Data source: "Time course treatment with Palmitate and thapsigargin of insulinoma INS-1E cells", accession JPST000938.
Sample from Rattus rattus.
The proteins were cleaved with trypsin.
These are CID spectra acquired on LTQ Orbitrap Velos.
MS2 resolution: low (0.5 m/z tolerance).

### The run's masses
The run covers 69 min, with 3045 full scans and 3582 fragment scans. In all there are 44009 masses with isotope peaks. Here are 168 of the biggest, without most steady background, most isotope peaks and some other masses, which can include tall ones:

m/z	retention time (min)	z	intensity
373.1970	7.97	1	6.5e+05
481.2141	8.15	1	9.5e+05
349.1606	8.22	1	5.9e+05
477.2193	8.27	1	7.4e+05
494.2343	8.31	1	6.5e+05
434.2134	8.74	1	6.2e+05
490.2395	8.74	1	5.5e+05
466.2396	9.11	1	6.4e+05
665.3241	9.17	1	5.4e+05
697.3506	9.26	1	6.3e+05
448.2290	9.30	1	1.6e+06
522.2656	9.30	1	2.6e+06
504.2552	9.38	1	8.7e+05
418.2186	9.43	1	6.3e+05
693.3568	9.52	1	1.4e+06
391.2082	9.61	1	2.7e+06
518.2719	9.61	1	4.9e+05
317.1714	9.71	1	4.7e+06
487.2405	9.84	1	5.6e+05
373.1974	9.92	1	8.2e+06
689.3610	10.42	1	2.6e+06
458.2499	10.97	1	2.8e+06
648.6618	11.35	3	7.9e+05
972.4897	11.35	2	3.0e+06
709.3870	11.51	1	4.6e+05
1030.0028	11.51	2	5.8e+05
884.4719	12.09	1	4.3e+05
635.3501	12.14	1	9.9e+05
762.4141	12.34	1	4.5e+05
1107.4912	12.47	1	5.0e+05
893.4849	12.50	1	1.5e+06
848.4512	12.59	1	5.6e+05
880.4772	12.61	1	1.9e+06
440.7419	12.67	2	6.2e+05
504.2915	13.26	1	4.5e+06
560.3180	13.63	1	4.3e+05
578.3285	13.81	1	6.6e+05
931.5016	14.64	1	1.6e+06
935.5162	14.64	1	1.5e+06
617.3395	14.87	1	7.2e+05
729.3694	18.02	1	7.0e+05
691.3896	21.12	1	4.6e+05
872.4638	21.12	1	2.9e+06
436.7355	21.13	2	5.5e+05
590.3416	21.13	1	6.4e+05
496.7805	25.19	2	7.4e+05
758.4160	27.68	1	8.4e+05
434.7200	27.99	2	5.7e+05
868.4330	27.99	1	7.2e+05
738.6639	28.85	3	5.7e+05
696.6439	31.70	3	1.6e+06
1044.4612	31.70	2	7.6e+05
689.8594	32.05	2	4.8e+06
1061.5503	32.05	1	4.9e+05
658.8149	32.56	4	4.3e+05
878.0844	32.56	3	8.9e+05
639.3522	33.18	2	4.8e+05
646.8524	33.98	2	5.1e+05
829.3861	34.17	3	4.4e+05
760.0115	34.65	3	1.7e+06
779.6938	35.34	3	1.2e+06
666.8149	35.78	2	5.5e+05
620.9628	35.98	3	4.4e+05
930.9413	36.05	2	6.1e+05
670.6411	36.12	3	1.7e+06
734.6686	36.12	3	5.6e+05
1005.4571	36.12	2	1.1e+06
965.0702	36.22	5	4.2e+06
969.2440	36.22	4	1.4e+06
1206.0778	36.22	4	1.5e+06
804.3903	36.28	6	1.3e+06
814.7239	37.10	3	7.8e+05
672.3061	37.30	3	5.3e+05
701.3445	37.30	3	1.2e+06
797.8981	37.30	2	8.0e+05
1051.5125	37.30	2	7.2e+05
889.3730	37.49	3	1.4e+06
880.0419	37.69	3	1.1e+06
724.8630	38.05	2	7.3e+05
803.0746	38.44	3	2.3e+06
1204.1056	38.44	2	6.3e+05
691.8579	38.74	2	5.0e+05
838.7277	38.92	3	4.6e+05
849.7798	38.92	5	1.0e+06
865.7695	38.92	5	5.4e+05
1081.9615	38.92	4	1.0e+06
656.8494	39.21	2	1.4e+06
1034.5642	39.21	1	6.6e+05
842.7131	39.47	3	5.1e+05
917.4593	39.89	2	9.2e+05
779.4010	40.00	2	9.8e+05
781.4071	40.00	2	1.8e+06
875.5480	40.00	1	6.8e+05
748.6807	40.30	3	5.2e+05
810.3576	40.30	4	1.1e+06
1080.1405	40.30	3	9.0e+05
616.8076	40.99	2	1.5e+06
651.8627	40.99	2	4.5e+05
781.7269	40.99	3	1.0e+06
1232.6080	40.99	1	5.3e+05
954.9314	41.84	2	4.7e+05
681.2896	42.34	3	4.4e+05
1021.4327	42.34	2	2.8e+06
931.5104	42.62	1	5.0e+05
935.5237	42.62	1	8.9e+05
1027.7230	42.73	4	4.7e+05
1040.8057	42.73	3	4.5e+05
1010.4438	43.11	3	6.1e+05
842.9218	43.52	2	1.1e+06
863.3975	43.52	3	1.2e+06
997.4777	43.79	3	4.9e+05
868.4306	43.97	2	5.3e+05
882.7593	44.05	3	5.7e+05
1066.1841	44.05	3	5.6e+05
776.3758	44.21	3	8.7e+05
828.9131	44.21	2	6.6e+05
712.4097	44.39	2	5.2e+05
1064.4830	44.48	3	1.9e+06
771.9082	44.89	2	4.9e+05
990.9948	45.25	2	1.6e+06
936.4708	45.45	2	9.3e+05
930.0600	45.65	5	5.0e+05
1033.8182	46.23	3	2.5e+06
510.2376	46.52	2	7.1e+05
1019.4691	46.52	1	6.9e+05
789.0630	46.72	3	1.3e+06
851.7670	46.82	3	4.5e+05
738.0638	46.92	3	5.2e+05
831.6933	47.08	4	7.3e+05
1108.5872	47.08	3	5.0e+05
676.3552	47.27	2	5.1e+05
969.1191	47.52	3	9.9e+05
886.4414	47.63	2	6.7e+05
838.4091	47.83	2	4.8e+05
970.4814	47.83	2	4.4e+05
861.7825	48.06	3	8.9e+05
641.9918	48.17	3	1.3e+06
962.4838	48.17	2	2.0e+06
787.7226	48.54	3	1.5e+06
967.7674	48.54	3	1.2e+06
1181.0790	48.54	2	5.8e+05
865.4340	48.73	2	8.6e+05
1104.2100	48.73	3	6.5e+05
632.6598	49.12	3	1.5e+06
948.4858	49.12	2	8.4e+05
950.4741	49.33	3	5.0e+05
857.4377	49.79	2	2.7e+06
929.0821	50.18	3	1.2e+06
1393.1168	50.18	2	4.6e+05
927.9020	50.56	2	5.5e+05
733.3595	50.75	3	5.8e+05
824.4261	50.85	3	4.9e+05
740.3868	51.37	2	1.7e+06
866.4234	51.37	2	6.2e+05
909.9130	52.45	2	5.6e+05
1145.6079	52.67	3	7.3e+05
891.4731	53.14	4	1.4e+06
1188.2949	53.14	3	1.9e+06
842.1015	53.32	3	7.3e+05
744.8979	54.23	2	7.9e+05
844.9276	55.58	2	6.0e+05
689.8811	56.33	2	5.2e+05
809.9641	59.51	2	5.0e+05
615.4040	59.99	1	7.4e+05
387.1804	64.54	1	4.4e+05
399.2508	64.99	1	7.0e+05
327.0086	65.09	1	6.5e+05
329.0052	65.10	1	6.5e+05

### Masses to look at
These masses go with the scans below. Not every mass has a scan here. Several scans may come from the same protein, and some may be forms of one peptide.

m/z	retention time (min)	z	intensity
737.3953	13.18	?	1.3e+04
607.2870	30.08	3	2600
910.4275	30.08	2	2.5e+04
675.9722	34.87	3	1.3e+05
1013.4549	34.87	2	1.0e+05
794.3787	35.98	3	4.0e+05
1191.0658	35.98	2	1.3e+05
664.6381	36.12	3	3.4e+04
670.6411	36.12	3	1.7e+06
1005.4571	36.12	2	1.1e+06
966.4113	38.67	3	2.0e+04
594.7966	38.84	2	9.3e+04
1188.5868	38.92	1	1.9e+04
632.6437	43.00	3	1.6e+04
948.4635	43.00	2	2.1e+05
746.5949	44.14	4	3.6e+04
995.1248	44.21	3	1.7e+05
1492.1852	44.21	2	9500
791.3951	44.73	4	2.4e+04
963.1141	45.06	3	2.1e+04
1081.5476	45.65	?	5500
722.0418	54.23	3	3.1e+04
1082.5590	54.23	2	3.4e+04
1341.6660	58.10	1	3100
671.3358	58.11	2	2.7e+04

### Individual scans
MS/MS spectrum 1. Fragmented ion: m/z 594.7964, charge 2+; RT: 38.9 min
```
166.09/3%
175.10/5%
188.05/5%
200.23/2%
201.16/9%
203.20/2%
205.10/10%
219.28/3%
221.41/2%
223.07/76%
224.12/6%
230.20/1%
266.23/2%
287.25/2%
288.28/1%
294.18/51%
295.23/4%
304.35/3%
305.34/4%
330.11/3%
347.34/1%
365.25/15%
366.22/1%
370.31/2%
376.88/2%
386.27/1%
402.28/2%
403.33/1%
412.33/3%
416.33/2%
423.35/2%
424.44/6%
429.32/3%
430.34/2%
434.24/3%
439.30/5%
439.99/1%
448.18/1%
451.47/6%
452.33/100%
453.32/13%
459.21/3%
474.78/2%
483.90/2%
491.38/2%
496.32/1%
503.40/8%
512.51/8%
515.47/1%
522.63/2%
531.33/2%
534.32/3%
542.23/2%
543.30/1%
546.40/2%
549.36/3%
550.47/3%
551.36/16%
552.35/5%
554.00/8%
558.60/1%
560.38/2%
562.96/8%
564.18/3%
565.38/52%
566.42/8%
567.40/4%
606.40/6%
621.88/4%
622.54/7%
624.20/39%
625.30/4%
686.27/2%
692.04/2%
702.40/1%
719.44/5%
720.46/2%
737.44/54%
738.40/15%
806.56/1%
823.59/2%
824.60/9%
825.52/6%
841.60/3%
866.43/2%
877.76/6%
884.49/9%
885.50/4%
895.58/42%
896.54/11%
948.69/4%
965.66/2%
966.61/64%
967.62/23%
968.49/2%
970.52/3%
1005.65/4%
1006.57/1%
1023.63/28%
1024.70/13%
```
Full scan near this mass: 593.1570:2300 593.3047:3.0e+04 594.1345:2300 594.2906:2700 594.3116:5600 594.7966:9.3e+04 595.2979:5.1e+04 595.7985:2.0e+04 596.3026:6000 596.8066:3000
Assigned peaks: 166.09 [y(1) +M[Oxidation]] | 223.07 [y(2) +G] | 294.18 [y(3) +A] | 365.25 [y(4) +A] | 624.20 [y(7) +GDS] | 737.44 [y(8) +L] | 565.38 [b(2) +[iTRAQ8plex]-FL] | 622.54 [b(3) +G] | 824.60 [b(5) +DS] | 895.58 [b(6) +A] | 966.61 [b(7) +A] | 1023.63 [b(8) +G] | 205.10 [y(2)-H2O] | 434.24 [y(5)-H2O] | 549.36 [y(6)-H2O] | 1005.65 [b(8)-H2O] | 424.44 [a(1)] | 452.33 [b(1) or y(5)] | 366.22 [y(4) isotope] | 566.42 [b(2) isotope] | 625.30 [y(7) isotope] | 738.40 [y(8) isotope] | 896.54 [b(6) isotope] | 967.62 [b(7) isotope] | 1006.57 [b(8)-H2O isotope] | 1024.70 [b(8) isotope]
Interpretation: [iTRAQ8plex]-FLGDSAAGM[Oxidation]
Conf.: 99%
Other possibilities: -

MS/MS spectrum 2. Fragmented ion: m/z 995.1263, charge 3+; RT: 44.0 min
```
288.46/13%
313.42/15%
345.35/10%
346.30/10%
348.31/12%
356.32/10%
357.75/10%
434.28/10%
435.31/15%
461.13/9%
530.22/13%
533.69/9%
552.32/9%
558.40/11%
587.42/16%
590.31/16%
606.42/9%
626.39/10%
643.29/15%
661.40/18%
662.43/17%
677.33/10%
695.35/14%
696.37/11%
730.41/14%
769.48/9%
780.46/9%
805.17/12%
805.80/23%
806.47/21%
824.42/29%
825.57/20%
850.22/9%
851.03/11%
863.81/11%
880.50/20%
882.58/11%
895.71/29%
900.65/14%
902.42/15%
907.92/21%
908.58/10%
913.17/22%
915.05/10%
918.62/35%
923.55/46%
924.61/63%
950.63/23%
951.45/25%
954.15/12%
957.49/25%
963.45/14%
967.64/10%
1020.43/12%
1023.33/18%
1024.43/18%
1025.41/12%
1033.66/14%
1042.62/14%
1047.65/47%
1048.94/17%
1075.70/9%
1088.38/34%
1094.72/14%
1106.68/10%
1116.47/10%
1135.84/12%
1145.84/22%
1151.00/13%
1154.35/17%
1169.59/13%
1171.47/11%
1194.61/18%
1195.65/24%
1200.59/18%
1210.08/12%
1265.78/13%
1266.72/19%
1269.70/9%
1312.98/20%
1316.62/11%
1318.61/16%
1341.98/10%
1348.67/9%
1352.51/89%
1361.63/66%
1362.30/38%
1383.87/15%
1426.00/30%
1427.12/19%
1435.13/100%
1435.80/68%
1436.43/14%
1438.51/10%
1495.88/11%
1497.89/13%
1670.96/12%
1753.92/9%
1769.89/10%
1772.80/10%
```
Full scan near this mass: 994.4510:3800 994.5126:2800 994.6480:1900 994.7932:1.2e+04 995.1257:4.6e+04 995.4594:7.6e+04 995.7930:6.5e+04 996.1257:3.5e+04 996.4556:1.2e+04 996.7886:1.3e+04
Assigned peaks: 695.35 [y(6)] | 895.71 [y(13)^2] | 1033.66 [y(15)^2 +EF] | 434.28 [b(1) +[iTRAQ8plex]-E] | 918.62 [b(5)] | 1047.65 [b(6) +E] | 1194.61 [b(7) +F] | 1265.78 [b(8) +A] | 1023.33 [b(12)^2] | 1435.13 [b(19)^2] | 677.33 [y(6)-H2O] | 900.65 [b(5)-H2O] | 1352.51 [b(18)-H2O^2]
Interpretation: [iTRAQ8plex]-EQQDLEFAK[iTRAQ8plex]EM[Oxidation]AEDDDDSFP
Conf.: 90%
Other possibilities: -

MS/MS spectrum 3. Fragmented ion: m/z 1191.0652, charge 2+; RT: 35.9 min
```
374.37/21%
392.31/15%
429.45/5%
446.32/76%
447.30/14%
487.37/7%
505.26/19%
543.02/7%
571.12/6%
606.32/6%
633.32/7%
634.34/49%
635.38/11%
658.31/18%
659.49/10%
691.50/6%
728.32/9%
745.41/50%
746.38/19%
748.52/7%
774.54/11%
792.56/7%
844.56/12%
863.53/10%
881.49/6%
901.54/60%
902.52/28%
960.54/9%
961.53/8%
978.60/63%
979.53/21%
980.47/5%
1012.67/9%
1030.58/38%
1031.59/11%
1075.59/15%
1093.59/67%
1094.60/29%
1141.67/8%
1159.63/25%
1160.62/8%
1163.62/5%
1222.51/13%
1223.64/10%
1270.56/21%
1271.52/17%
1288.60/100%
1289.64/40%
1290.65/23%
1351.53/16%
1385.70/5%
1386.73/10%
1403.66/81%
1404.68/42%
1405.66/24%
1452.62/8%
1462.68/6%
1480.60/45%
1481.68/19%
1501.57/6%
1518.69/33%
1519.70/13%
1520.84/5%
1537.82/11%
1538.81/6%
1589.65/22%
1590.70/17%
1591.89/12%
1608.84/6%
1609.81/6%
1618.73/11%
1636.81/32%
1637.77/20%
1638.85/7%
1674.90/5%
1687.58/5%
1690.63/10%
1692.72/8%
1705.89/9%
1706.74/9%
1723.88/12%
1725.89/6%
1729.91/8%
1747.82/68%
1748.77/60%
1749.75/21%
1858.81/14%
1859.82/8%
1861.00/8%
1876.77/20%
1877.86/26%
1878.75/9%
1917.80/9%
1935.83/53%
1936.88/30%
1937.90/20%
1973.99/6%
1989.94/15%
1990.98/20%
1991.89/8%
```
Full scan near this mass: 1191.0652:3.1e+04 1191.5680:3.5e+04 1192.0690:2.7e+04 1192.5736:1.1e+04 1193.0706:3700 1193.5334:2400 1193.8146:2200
Assigned peaks: 446.32 [y(4)] | 658.31 [y(6) +PD] | 745.41 [y(7) +S] | 844.56 [y(8) +V] | 901.54 [y(9) +G] | 1030.58 [y(10) +E] | 1159.63 [y(11) +E] | 1288.60 [y(12) +E] | 1403.66 [y(13) +D] | 1518.69 [y(14) +D] | 1589.65 [y(15) +A] | 1747.82 [y(17) +GT] | 1876.77 [y(18) +E] | 1989.94 [y(19) +I] | 392.31 [b(1) +[iTRAQ8plex]-S] | 505.26 [b(2) +I] | 634.34 [b(3) +E] | 691.50 [b(4) +G] | 792.56 [b(5) +T] | 863.53 [b(6) +A] | 978.60 [b(7) +D] | 1093.59 [b(8) +D] | 1222.51 [b(9) +E] | 1351.53 [b(10) +E] | 1480.60 [b(11) +E] | 1537.82 [b(12) +G] | 1636.81 [b(13) +V] | 1723.88 [b(14) +S] | 1935.83 [b(16) +PD] | 728.32 [y(7)-NH3] | 1141.67 [y(11)-H2O] | 1385.70 [y(13)-H2O] | 1386.73 [y(13)-NH3] | 1858.81 [y(18)-H2O] | 487.37 [b(2)-H2O] | 774.54 [b(5)-H2O] | 960.54 [b(7)-H2O] | 1075.59 [b(8)-H2O] | 1462.68 [b(11)-H2O] | 1618.73 [b(13)-H2O] | 1705.89 [b(14)-H2O] | 1917.80 [b(16)-H2O] | 606.32 [a(3)] | 1452.62 [a(11)] | 1608.84 [a(13)] | 447.30 [y(4) isotope] | 635.38 [b(3) isotope] | 659.49 [y(6) isotope] | 746.38 [y(7) isotope] | 902.52 [y(9) isotope] | 979.53 [b(7) isotope] | 1031.59 [y(10) isotope] | 1094.60 [b(8) isotope] | 1160.62 [y(11) isotope] | 1223.64 [b(9) isotope] | 1289.64 [y(12) isotope] | 1404.68 [y(13) isotope] | 1481.68 [b(11) isotope] | 1538.81 [b(12) isotope] | 1590.70 [y(15) isotope] | 1637.77 [b(13) isotope] | 1706.74 [b(14)-H2O isotope] | 1748.77 [y(17) isotope] | 1877.86 [y(18) isotope] | 1936.88 [b(16) isotope] | 1990.98 [y(19) isotope]
Interpretation: [iTRAQ8plex]-SIEGTADDEEEGVSPDSAIR
Conf.: 99%
Other possibilities: -

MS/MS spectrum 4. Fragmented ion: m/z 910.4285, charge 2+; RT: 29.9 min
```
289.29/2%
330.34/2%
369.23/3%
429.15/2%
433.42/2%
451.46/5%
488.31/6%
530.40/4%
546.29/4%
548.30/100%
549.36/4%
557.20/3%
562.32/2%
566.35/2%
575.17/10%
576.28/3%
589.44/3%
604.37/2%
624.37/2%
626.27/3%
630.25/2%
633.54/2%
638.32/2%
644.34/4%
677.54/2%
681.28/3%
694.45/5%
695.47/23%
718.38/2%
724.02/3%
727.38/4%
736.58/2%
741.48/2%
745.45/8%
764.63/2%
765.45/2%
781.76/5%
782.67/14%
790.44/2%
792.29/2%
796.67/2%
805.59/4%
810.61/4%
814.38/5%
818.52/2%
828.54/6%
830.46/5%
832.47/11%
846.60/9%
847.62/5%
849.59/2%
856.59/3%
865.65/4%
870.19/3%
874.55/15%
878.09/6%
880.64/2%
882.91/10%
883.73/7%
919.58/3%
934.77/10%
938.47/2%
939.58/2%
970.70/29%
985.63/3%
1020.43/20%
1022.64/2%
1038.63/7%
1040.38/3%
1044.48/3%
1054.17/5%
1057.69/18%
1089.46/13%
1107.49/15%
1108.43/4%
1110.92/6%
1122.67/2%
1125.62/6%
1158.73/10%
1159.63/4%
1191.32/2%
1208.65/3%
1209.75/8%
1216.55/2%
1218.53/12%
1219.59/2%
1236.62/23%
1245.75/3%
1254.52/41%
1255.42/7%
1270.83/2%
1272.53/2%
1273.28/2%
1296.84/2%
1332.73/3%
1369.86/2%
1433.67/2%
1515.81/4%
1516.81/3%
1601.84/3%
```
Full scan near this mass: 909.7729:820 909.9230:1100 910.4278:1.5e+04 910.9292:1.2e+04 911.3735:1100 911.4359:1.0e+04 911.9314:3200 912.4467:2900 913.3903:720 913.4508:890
Assigned peaks: 451.46 [y(1) +K[iTRAQ8plex]] | 548.30 [y(2) +P] | 695.47 [y(3) +F] | 782.67 [y(4) +S] | 970.70 [y(6) +ST] | 1057.69 [y(7) +S] | 1158.73 [y(8) +T] | 1245.75 [y(9) +S] | 1332.73 [y(10) +S] | 488.31 [b(4)] | 575.17 [b(5) +S] | 1038.63 [b(10)] | 1125.62 [b(11) +S] | 1272.53 [b(12) +F] | 433.42 [y(1)-H2O] | 677.54 [y(3)-H2O] | 764.63 [y(4)-H2O] | 865.65 [y(5)-H2O] | 557.20 [b(5)-H2O] | 644.34 [b(6)-H2O] | 745.45 [b(7)-H2O] | 832.47 [b(8)-H2O] | 1020.43 [b(10)-H2O] | 1107.49 [b(11)-H2O] | 1254.52 [b(12)-H2O] | 549.36 [y(2) isotope] | 576.28 [b(5) isotope] | 1159.63 [y(8) isotope]
Interpretation: [Acetyl]-SDQDSSTSSTSFPK[iTRAQ8plex]
Conf.: 99%
Other possibilities: -

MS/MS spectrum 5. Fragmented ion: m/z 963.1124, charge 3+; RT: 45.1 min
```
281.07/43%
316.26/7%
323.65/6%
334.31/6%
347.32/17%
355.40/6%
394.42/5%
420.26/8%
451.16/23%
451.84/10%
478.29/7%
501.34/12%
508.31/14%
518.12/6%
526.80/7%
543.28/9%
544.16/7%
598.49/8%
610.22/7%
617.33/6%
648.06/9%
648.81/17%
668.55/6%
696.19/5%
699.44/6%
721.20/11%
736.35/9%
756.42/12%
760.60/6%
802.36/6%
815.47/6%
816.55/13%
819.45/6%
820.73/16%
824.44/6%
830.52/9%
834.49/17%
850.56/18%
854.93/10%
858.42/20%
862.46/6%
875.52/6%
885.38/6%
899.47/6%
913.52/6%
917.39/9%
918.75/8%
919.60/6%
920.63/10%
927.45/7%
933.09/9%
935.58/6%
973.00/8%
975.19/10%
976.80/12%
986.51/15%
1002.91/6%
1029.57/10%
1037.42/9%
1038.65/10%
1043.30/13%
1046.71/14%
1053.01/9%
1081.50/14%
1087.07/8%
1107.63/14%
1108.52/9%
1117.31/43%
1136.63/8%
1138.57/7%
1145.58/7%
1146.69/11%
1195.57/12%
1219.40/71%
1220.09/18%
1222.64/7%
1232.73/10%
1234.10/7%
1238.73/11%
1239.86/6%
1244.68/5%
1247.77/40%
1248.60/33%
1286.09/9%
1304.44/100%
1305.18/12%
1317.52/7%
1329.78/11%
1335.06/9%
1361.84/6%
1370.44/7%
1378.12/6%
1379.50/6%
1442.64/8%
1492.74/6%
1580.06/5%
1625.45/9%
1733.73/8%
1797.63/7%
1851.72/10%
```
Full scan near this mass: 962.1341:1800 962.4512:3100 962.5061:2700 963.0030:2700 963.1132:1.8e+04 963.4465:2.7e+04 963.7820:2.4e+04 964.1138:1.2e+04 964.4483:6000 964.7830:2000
Assigned peaks: 281.07 [y(2) +FD] | 394.42 [y(3) +L] | 451.16 [y(4) +G] | 598.49 [y(5) +F] | 802.36 [y(7) +M[Oxidation]G] | 917.39 [y(8) +D] | 1851.72 [y(16)] | 648.06 [b(6)^2] | 820.73 [b(9)^2 +SEE] | 1117.31 [b(14)^2] | 1145.58 [b(15)^2 +G] | 1219.40 [b(16)^2 +F] | 1247.77 [b(17)^2 +G] | 1304.44 [b(18)^2 +L] | 899.47 [y(8)-H2O] | 854.93 [b(10)-H2O^2] | 1136.63 [b(15)-H2O^2] | 1238.73 [b(17)-H2O^2]
Interpretation: [iTRAQ8plex]-VEAK[iTRAQ8plex]EESEESDEDM[Oxidation]GFGLFD
Conf.: 99%
Other possibilities: -

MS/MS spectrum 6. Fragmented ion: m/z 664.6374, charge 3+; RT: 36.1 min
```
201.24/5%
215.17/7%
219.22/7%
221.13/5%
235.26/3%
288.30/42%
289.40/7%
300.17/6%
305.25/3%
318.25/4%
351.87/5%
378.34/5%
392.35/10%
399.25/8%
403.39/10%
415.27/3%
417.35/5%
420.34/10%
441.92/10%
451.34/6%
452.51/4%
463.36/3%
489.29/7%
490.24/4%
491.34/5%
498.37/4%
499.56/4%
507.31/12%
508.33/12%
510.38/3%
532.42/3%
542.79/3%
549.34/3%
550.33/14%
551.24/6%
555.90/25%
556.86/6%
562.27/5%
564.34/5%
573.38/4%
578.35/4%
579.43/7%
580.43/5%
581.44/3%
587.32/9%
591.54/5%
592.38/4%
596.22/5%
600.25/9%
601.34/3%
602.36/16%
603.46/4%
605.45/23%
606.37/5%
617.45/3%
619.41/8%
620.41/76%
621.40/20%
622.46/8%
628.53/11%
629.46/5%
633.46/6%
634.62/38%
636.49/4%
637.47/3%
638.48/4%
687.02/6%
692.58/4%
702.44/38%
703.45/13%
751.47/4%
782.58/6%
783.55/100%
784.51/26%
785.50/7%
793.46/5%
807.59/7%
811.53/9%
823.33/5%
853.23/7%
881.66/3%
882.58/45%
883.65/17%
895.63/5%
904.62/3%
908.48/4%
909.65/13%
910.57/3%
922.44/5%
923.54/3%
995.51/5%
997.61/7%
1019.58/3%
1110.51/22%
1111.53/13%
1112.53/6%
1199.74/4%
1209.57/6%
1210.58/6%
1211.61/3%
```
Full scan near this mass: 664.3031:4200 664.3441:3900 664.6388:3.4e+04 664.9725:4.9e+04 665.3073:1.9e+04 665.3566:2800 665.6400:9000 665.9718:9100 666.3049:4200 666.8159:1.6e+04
Assigned peaks: 288.30 [y(2) +IR] | 403.39 [y(3) +D] | 550.33 [y(4) +M[Oxidation]] | 633.46 [y(5) +T[Dehydrated]] | 793.46 [y(6) +C[Carbamidomethyl]] | 908.48 [y(7) +D] | 995.51 [y(8) +S] | 498.37 [y(8)^2] | 1110.51 [y(9) +D] | 555.90 [y(9)^2] | 1209.57 [y(10) +V] | 605.45 [y(10)^2] | 420.34 [b(1) +[iTRAQ8plex]-D] | 507.31 [b(2) +S] | 620.41 [b(3) +L] | 783.55 [b(4) +Y] | 882.58 [b(5) +V] | 441.92 [b(5)^2] | 997.61 [b(6) +D] | 1199.74 [b(8) +SD] | 600.25 [b(8)^2] | 909.65 [b(13)^2] | 602.36 [b(3)-H2O] | 392.35 [a(1)] | 551.24 [y(4) isotope] | 603.46 [b(3)-H2O isotope] | 621.40 [b(3) isotope] | 784.51 [b(4) isotope] | 883.65 [b(5) isotope] | 1111.53 [y(9) isotope]
Interpretation: [iTRAQ8plex]-DSLYVDSDC[Carbamidomethyl]T[Dehydrated]M[Oxidation]DIR
Conf.: 80%
Other possibilities: [iTRAQ8plex]-DSLYVDSD[Dehydrated]C[Carbamidomethyl]TM[Oxidation]DIR (10%)

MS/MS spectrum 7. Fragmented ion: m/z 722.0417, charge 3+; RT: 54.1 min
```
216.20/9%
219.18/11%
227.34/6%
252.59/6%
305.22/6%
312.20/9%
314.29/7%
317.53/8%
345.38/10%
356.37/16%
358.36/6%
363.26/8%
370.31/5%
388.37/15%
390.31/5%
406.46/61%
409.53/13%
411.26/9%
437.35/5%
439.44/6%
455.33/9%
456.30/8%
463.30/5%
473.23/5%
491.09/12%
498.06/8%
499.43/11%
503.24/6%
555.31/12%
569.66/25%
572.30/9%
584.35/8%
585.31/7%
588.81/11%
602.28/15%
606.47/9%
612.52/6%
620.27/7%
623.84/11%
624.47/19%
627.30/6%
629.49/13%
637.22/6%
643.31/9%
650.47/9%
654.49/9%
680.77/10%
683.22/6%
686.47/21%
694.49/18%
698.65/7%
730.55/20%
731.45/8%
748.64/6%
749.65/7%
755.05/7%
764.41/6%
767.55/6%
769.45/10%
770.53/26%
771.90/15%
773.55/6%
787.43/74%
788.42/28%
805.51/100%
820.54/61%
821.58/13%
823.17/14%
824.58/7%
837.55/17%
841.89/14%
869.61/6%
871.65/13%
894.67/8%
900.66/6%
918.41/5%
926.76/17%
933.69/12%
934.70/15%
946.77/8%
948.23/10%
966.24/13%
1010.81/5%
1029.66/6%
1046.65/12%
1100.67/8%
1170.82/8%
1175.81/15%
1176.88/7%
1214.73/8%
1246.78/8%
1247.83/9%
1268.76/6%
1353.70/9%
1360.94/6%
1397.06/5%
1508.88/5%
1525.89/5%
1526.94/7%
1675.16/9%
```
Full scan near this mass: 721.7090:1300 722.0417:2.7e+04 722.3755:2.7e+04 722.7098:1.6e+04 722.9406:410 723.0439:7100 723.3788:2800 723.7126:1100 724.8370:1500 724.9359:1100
Assigned peaks: 363.26 [y(4)] | 491.09 [y(5) +Q] | 620.27 [y(6) +E] | 748.64 [y(7) +Q] | 805.51 [y(8) +G] | 918.41 [y(9) +L] | 406.46 [b(1) +[iTRAQ8plex]-T] | 650.47 [b(3) +PM[Oxidation]] | 820.54 [b(5) +GL] | 933.69 [b(6) +L] | 1046.65 [b(7) +L] | 1175.81 [b(8) +E] | 1246.78 [b(9) +A] | 623.84 [b(9)^2] | 680.77 [b(10)^2 +L] | 837.55 [b(13)^2 +GQE] | 966.24 [b(15)^2 +QE] | 216.20 [y(3)-H2O] | 473.23 [y(5)-H2O] | 602.28 [y(6)-H2O] | 787.43 [y(8)-H2O] | 1214.73 [y(12)-NH3] | 1526.94 [b(12)-H2O] | 788.42 [y(8)-H2O isotope] | 821.58 [b(5) isotope] | 1176.88 [b(8) isotope]
Interpretation: [iTRAQ8plex]-TPM[Oxidation]GLLLEALGQEQEAGS
Conf.: 99%
Other possibilities: -

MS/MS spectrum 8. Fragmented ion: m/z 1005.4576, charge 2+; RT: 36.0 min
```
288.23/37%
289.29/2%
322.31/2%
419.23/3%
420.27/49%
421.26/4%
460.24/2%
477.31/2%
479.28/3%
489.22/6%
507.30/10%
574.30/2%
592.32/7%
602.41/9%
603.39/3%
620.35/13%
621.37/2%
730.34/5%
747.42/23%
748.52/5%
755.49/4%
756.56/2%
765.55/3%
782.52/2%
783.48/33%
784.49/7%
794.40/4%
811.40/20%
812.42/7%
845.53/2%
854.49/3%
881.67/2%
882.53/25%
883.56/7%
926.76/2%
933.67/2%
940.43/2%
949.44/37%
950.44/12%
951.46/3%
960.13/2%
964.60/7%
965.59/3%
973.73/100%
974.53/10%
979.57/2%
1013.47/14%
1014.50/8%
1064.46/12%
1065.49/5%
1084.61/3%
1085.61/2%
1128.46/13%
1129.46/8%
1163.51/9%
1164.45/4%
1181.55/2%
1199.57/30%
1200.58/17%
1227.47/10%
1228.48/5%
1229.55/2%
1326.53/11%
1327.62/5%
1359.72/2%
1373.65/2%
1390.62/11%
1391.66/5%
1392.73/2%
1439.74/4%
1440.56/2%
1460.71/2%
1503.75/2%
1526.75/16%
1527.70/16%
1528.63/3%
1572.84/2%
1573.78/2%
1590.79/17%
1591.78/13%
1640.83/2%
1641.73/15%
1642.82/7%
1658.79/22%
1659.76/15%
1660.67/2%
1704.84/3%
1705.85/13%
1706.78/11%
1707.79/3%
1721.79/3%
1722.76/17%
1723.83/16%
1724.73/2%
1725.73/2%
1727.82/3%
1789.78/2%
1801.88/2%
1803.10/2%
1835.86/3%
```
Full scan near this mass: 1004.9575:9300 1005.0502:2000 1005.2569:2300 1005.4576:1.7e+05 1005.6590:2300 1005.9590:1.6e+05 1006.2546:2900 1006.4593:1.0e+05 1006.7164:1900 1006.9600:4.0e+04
Assigned peaks: 288.23 [y(2) +IR] | 811.40 [y(6)] | 1013.47 [y(8) +SD] | 1128.46 [y(9) +D] | 1227.47 [y(10) +V] | 1390.62 [y(11) +Y] | 1503.75 [y(12) +L] | 1590.79 [y(13) +S] | 420.27 [b(1) +[iTRAQ8plex]-D] | 507.30 [b(2) +S] | 620.35 [b(3) +L] | 783.48 [b(4) +Y] | 882.53 [b(5) +V] | 1084.61 [b(7) +DS] | 1199.57 [b(8) +D] | 1359.72 [b(9) +C[Carbamidomethyl]] | 1460.71 [b(10) +T] | 1722.76 [b(12) +M[Oxidation]D] | 1835.86 [b(13) +I] | 794.40 [y(6)-NH3] | 1373.65 [y(11)-NH3] | 1572.84 [y(13)-H2O] | 489.22 [b(2)-H2O] | 602.41 [b(3)-H2O] | 765.55 [b(4)-H2O] | 979.57 [b(6)-H2O] | 1181.55 [b(8)-H2O] | 1704.84 [b(12)-H2O] | 479.28 [a(2)] | 592.32 [a(3)] | 755.49 [a(4)] | 854.49 [a(5)] | 421.26 [b(1) isotope] | 621.37 [b(3) isotope] | 784.49 [b(4) isotope] | 812.42 [y(6) isotope] | 883.56 [b(5) isotope] | 1014.50 [y(8) isotope] | 1085.61 [b(7) isotope] | 1129.46 [y(9) isotope] | 1200.58 [b(8) isotope] | 1228.48 [y(10) isotope] | 1391.66 [y(11) isotope] | 1591.78 [y(13) isotope] | 1723.83 [b(12) isotope]
Interpretation: [iTRAQ8plex]-DSLYVDSDC[Carbamidomethyl]TM[Oxidation]DIR
Conf.: 99%
Other possibilities: -

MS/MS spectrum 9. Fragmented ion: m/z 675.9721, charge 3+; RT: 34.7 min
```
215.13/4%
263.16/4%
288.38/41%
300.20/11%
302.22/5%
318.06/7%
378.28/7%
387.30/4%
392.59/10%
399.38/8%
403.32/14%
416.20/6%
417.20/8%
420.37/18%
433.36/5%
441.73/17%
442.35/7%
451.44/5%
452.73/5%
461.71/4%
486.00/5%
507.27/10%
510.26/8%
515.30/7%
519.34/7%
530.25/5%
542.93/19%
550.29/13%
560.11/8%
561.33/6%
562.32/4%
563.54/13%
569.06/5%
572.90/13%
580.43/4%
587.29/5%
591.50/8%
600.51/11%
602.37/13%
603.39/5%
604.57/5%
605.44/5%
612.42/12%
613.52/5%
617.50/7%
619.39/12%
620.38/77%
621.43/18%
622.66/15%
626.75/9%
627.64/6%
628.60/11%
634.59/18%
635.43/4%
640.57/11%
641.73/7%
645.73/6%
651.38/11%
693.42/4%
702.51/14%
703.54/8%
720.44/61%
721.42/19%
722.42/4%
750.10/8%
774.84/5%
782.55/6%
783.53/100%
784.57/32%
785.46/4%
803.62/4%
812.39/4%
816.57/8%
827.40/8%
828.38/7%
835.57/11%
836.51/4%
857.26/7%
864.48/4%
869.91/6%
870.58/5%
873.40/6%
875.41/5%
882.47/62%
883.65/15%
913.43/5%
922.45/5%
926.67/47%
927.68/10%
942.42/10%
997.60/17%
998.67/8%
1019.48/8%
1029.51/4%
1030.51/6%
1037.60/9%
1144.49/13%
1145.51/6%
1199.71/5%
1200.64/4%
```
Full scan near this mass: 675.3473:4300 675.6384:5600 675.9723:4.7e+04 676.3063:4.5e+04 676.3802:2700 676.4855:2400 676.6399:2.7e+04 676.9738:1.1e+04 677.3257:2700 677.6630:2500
Compared with scan 8, this peptide measures about 15.99 Da heavier. The peaks in common include scan 8's b(1), b(2), b(3), b(4), b(5), b(8) and y(2). Moved by the same mass: scan 8's y(6) to 827.40, y(8) to 1029.51, y(9) to 1144.49.
Assigned peaks: 288.38 [y(2) +IR] | 403.32 [y(3) +D] | 827.40 [y(6) +C[Carbamidomethyl]TM[Dioxidation]] | 942.42 [y(7) +D] | 1029.51 [y(8) +S] | 515.30 [y(8)^2] | 1144.49 [y(9) +D] | 572.90 [y(9)^2] | 420.37 [b(1) +[iTRAQ8plex]-D] | 507.27 [b(2) +S] | 620.38 [b(3) +L] | 783.53 [b(4) +Y] | 882.47 [b(5) +V] | 997.60 [b(6) +D] | 542.93 [b(7)^2 +S] | 1199.71 [b(8) +D] | 600.51 [b(8)^2] | 812.39 [b(11)^2 +C[Carbamidomethyl]TM[Dioxidation]] | 869.91 [b(12)^2 +D] | 926.67 [b(13)^2 +I] | 602.37 [b(3)-H2O] | 591.50 [b(8)-H2O^2] | 603.39 [b(3)-H2O isotope] | 621.43 [b(3) isotope] | 784.57 [b(4) isotope] | 883.65 [b(5) isotope] | 998.67 [b(6) isotope] | 1145.51 [y(9) isotope] | 1200.64 [b(8) isotope]
Interpretation: [iTRAQ8plex]-DSLYVDSDC[Carbamidomethyl]TM[Dioxidation]DIR
Conf.: 90%
Other possibilities: -

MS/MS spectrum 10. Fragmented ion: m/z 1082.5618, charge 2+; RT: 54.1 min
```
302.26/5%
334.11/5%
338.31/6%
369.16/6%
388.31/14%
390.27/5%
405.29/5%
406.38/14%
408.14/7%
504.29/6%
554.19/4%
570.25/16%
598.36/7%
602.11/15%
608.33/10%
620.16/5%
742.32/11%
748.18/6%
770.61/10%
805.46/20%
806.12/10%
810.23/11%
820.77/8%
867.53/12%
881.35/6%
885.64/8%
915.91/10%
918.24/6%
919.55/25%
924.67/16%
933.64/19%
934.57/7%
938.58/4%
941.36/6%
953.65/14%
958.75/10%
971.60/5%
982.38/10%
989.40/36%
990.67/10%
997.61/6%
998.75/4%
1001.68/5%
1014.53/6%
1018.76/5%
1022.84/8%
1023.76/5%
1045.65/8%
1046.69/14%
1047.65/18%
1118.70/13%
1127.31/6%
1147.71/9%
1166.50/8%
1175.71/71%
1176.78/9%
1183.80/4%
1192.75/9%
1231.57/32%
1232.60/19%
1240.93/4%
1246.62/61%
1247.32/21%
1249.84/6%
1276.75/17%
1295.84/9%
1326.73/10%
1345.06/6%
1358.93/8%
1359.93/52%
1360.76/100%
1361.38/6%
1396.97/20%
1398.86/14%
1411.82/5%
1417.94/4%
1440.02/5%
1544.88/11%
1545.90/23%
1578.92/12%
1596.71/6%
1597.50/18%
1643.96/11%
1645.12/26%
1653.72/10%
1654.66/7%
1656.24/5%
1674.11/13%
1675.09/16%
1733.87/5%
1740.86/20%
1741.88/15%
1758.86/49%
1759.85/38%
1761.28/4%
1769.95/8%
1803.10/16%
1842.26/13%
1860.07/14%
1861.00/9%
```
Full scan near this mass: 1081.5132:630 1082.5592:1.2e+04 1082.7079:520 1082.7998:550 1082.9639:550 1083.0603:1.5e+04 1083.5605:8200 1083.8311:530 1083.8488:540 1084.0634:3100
Same neutral mass as scan 7, in a different charge state and at about the same time. Recurring here: that scan's b(6), b(7), b(8), b(9), y(6), y(7), y(8) and y(9).
Assigned peaks: 620.16 [y(6)] | 748.18 [y(7) +Q] | 805.46 [y(8) +G] | 918.24 [y(9) +L] | 989.40 [y(10) +A] | 1118.70 [y(11) +E] | 1231.57 [y(12) +L] | 1758.86 [y(17)] | 406.38 [b(1) +[iTRAQ8plex]-T] | 933.64 [b(6)] | 1046.69 [b(7) +L] | 1175.71 [b(8) +E] | 1246.62 [b(9) +A] | 1359.93 [b(10) +L] | 1544.88 [b(12) +GQ] | 1674.11 [b(13) +E] | 971.60 [y(10)-H2O] | 1326.73 [y(13)-H2O] | 1740.86 [y(17)-H2O] | 1398.86 [b(11)-H2O] | 1018.76 [a(7)] | 1147.71 [a(8)] | 934.57 [b(6) isotope] | 1176.78 [b(8) isotope] | 1232.60 [y(12) isotope] | 1675.09 [b(13) isotope] | 1741.88 [y(17)-H2O isotope] | 1759.85 [y(17) isotope]
Interpretation: [iTRAQ8plex]-TPM[Oxidation]GLLLEALGQEQEAGS
Conf.: 99%
Other possibilities: -

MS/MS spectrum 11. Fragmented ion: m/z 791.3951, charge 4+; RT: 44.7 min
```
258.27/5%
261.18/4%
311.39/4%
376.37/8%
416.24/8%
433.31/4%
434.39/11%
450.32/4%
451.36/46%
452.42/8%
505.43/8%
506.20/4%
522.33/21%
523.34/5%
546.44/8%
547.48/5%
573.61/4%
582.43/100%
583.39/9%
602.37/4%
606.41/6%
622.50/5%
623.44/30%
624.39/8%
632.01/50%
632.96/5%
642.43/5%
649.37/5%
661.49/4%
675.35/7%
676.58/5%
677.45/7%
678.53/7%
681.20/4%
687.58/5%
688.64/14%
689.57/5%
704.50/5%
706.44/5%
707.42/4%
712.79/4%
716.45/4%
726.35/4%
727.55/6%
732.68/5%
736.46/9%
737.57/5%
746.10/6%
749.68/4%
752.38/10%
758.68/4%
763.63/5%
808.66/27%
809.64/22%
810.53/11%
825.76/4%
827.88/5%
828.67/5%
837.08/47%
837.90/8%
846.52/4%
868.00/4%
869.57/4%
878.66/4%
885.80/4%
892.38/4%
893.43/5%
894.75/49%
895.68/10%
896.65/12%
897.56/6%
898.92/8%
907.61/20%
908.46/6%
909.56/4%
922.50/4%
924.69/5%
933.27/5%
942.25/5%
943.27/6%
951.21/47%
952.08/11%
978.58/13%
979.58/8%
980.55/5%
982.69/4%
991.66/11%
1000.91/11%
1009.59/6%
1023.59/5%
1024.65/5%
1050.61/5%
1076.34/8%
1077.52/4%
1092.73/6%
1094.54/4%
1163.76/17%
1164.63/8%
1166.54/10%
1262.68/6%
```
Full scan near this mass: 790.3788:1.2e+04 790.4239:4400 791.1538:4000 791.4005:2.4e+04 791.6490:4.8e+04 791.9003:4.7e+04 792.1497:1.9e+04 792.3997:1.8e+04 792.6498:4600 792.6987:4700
Assigned peaks: 451.36 [y(1) +K[iTRAQ8plex]] | 522.33 [y(2) +A] | 623.44 [y(3) +T] | 752.38 [y(4) +E] | 896.65 [y(6) +SG] | 1009.59 [y(7) +L] | 837.08 [y(13)^2] | 894.75 [y(14)^2 +D] | 951.21 [y(15)^2 +L] | 1000.91 [y(16)^2 +V] | 376.37 [b(1) +[iTRAQ8plex]-A] | 907.61 [b(6)] | 978.58 [b(7) +A] | 1092.73 [b(8) +N] | 1163.76 [b(9) +A] | 582.43 [b(9)^2] | 1262.68 [b(10) +V] | 632.01 [b(10)^2] | 688.64 [b(11)^2 +L] | 434.39 [y(1)-NH3] | 808.66 [y(12)^2 or b(5)] | 991.66 [y(7)-H2O or y(16)-H2O^2] | 452.42 [y(1) isotope] | 523.34 [y(2) isotope] | 624.39 [y(3) isotope] | 897.56 [y(6) isotope] | 908.46 [b(6) isotope] | 979.58 [b(7) isotope] | 1164.63 [b(9) isotope]
Interpretation: [iTRAQ8plex]-AETSDVANAVLDGADC[Carbamidomethyl]IM[Oxidation]LSGETAK[iTRAQ8plex]
Conf.: 99%
Other possibilities: -

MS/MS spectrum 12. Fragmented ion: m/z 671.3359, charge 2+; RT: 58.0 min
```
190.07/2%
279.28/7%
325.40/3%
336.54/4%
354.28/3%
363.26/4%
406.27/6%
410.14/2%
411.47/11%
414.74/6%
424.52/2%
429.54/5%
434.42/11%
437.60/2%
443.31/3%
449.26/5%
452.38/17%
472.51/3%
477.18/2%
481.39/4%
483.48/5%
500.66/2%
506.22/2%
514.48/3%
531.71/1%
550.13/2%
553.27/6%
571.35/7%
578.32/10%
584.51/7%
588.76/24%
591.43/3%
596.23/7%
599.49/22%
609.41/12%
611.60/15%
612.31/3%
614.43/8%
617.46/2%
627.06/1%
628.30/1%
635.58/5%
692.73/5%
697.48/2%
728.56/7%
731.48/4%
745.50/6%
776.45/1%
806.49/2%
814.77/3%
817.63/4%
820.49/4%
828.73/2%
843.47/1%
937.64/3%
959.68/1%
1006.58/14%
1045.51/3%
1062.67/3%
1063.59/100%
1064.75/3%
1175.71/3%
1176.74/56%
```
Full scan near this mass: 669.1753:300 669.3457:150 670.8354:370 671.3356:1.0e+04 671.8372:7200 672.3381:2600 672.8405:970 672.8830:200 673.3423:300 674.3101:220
Assigned peaks: 279.28 [y(2) +LF] | 614.43 [y(5) +DYG] | 452.38 [b(1) +[iTRAQ8plex]-F] | 599.49 [b(2) +F] | 728.56 [b(3) +E] | 843.47 [b(4) +D] | 1006.58 [b(5) +Y] | 1063.59 [b(6) +G] | 1176.74 [b(7) +L] | 481.39 [y(4)-H2O] | 1045.51 [b(6)-H2O] | 424.52 [a(1)] | 1064.75 [b(6) isotope]
Interpretation: [iTRAQ8plex]-FFEDYGLF
Conf.: 99%
Other possibilities: -

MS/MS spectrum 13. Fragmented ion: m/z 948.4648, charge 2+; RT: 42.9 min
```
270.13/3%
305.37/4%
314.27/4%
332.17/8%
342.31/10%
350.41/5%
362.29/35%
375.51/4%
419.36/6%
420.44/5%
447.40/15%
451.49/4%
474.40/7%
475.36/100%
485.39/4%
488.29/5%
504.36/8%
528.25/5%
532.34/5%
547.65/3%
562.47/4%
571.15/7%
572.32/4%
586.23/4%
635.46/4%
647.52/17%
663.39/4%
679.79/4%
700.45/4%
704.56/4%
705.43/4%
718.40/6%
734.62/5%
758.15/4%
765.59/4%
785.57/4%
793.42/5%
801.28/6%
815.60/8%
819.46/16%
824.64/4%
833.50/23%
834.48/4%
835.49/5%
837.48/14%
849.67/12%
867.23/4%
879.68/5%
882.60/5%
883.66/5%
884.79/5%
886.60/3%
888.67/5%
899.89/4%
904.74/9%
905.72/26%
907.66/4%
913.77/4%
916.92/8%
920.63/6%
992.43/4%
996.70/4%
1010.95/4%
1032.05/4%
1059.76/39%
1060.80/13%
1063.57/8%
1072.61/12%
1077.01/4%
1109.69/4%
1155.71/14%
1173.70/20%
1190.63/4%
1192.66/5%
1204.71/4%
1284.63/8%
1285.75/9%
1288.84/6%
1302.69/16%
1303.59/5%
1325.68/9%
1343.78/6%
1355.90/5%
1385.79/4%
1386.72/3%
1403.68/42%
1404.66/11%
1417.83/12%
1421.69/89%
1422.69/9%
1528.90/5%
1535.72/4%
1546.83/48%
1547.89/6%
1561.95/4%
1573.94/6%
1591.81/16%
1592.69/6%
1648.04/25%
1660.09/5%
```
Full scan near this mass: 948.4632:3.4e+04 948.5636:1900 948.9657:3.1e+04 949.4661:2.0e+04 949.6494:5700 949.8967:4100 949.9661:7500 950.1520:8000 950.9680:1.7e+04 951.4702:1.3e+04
Assigned peaks: 837.48 [y(7)] | 1063.57 [y(9) +LL] | 1421.69 [y(12) +PNM[Oxidation]] | 362.29 [b(1) +[iTRAQ8plex]-G] | 475.36 [b(2) +I] | 833.50 [b(5) +PNM[Oxidation]] | 1059.76 [b(7) +LL] | 1173.70 [b(8) +N] | 1288.84 [b(9) +D] | 1417.83 [b(10) +E] | 1546.83 [b(11) +E] | 1648.04 [b(12) +T] | 332.17 [y(3)-H2O] | 819.46 [y(7)-H2O] | 1192.66 [y(10)-H2O] | 1403.68 [y(12)-H2O] | 815.60 [b(5)-H2O] | 1155.71 [b(8)-H2O] | 1528.90 [b(11)-H2O] | 447.40 [a(2)] | 834.48 [b(5) isotope] | 1060.80 [b(7) isotope] | 1422.69 [y(12) isotope] | 1547.89 [b(11) isotope]
Interpretation: [iTRAQ8plex]-GIPNM[Oxidation]LLNDEETET
Conf.: 99%
Other possibilities: -

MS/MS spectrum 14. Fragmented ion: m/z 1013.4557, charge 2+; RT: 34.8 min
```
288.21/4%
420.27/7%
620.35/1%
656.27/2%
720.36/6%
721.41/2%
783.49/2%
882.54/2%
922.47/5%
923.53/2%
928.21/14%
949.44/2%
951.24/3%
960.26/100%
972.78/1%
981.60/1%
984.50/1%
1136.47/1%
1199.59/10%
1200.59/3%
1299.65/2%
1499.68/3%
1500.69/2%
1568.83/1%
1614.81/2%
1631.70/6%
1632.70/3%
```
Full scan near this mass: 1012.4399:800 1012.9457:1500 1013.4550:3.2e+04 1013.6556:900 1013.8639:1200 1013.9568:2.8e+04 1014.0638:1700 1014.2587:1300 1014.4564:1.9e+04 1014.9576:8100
Assigned peaks: 288.21 [y(2) +IR] | 420.27 [b(1) +[iTRAQ8plex]-D] | 620.35 [b(3) +SL] | 783.49 [b(4) +Y] | 882.54 [b(5) +V] | 1199.59 [b(8) +DSD] | 1200.59 [b(8) isotope]
Interpretation: [iTRAQ8plex]-DSLYVDSDC[Carbamidomethyl]TM[Dioxidation]DIR
Conf.: 40%
Other possibilities: -

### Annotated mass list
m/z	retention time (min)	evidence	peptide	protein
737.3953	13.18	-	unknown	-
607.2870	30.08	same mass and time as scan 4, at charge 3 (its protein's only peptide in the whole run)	[Acetyl]-SDQDSSTSSTSFPK[iTRAQ8plex]	Pfkp (rests on one peptide)
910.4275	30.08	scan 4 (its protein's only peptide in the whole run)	[Acetyl]-SDQDSSTSSTSFPK[iTRAQ8plex]	Pfkp (rests on one peptide)
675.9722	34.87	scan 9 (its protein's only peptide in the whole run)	[iTRAQ8plex]-DSLYVDSDC[Carbamidomethyl]TM[Dioxidation]DIR	Pfn2 (rests on one peptide)
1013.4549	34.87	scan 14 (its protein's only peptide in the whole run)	[iTRAQ8plex]-DSLYVDSDC[Carbamidomethyl]TM[Dioxidation]DIR (only a guess)	Pfn2, if the peptide is right (rests on one peptide)
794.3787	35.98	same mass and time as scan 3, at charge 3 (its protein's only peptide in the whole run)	[iTRAQ8plex]-SIEGTADDEEEGVSPDSAIR	Pds5a (rests on one peptide)
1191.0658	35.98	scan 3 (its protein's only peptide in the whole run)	[iTRAQ8plex]-SIEGTADDEEEGVSPDSAIR	Pds5a (rests on one peptide)
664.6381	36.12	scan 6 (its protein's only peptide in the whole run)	[iTRAQ8plex]-DSLYVDSDC[Carbamidomethyl]T[Dehydrated]M[Oxidation]DIR (site uncertain)	Pfn2 (rests on one peptide)
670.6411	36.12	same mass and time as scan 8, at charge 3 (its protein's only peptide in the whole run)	[iTRAQ8plex]-DSLYVDSDC[Carbamidomethyl]TM[Oxidation]DIR	Pfn2 (rests on one peptide)
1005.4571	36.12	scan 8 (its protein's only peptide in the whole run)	[iTRAQ8plex]-DSLYVDSDC[Carbamidomethyl]TM[Oxidation]DIR	Pfn2 (rests on one peptide)
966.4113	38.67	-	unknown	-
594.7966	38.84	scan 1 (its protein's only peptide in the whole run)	[iTRAQ8plex]-FLGDSAAGM[Oxidation]	Hyou1 (rests on one peptide)
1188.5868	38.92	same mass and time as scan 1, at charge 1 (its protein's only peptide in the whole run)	[iTRAQ8plex]-FLGDSAAGM[Oxidation]	Hyou1 (rests on one peptide)
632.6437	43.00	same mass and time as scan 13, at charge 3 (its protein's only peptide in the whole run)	[iTRAQ8plex]-GIPNM[Oxidation]LLNDEETET	Trmt112 (rests on one peptide)
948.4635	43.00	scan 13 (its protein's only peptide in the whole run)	[iTRAQ8plex]-GIPNM[Oxidation]LLNDEETET	Trmt112 (rests on one peptide)
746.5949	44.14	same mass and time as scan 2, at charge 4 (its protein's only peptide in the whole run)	[iTRAQ8plex]-EQQDLEFAK[iTRAQ8plex]EM[Oxidation]AEDDDDSFP	Psmd3 (rests on one peptide)
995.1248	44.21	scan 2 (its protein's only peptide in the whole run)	[iTRAQ8plex]-EQQDLEFAK[iTRAQ8plex]EM[Oxidation]AEDDDDSFP	Psmd3 (rests on one peptide)
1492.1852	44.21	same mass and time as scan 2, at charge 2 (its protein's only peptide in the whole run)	[iTRAQ8plex]-EQQDLEFAK[iTRAQ8plex]EM[Oxidation]AEDDDDSFP	Psmd3 (rests on one peptide)
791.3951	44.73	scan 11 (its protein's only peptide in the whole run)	[iTRAQ8plex]-AETSDVANAVLDGADC[Carbamidomethyl]IM[Oxidation]LSGETAK[iTRAQ8plex]	Pklr (rests on one peptide)
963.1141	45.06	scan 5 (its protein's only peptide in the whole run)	[iTRAQ8plex]-VEAK[iTRAQ8plex]EESEESDEDM[Oxidation]GFGLFD	Rplp0 (rests on one peptide)
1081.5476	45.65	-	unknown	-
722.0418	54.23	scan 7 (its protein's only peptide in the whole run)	[iTRAQ8plex]-TPM[Oxidation]GLLLEALGQEQEAGS	Praf2 (rests on one peptide)
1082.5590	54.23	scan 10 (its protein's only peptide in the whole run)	[iTRAQ8plex]-TPM[Oxidation]GLLLEALGQEQEAGS	Praf2 (rests on one peptide)
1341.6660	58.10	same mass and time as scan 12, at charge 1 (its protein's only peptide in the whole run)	[iTRAQ8plex]-FFEDYGLF	Trap1 (rests on one peptide)
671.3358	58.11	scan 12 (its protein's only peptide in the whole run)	[iTRAQ8plex]-FFEDYGLF	Trap1 (rests on one peptide)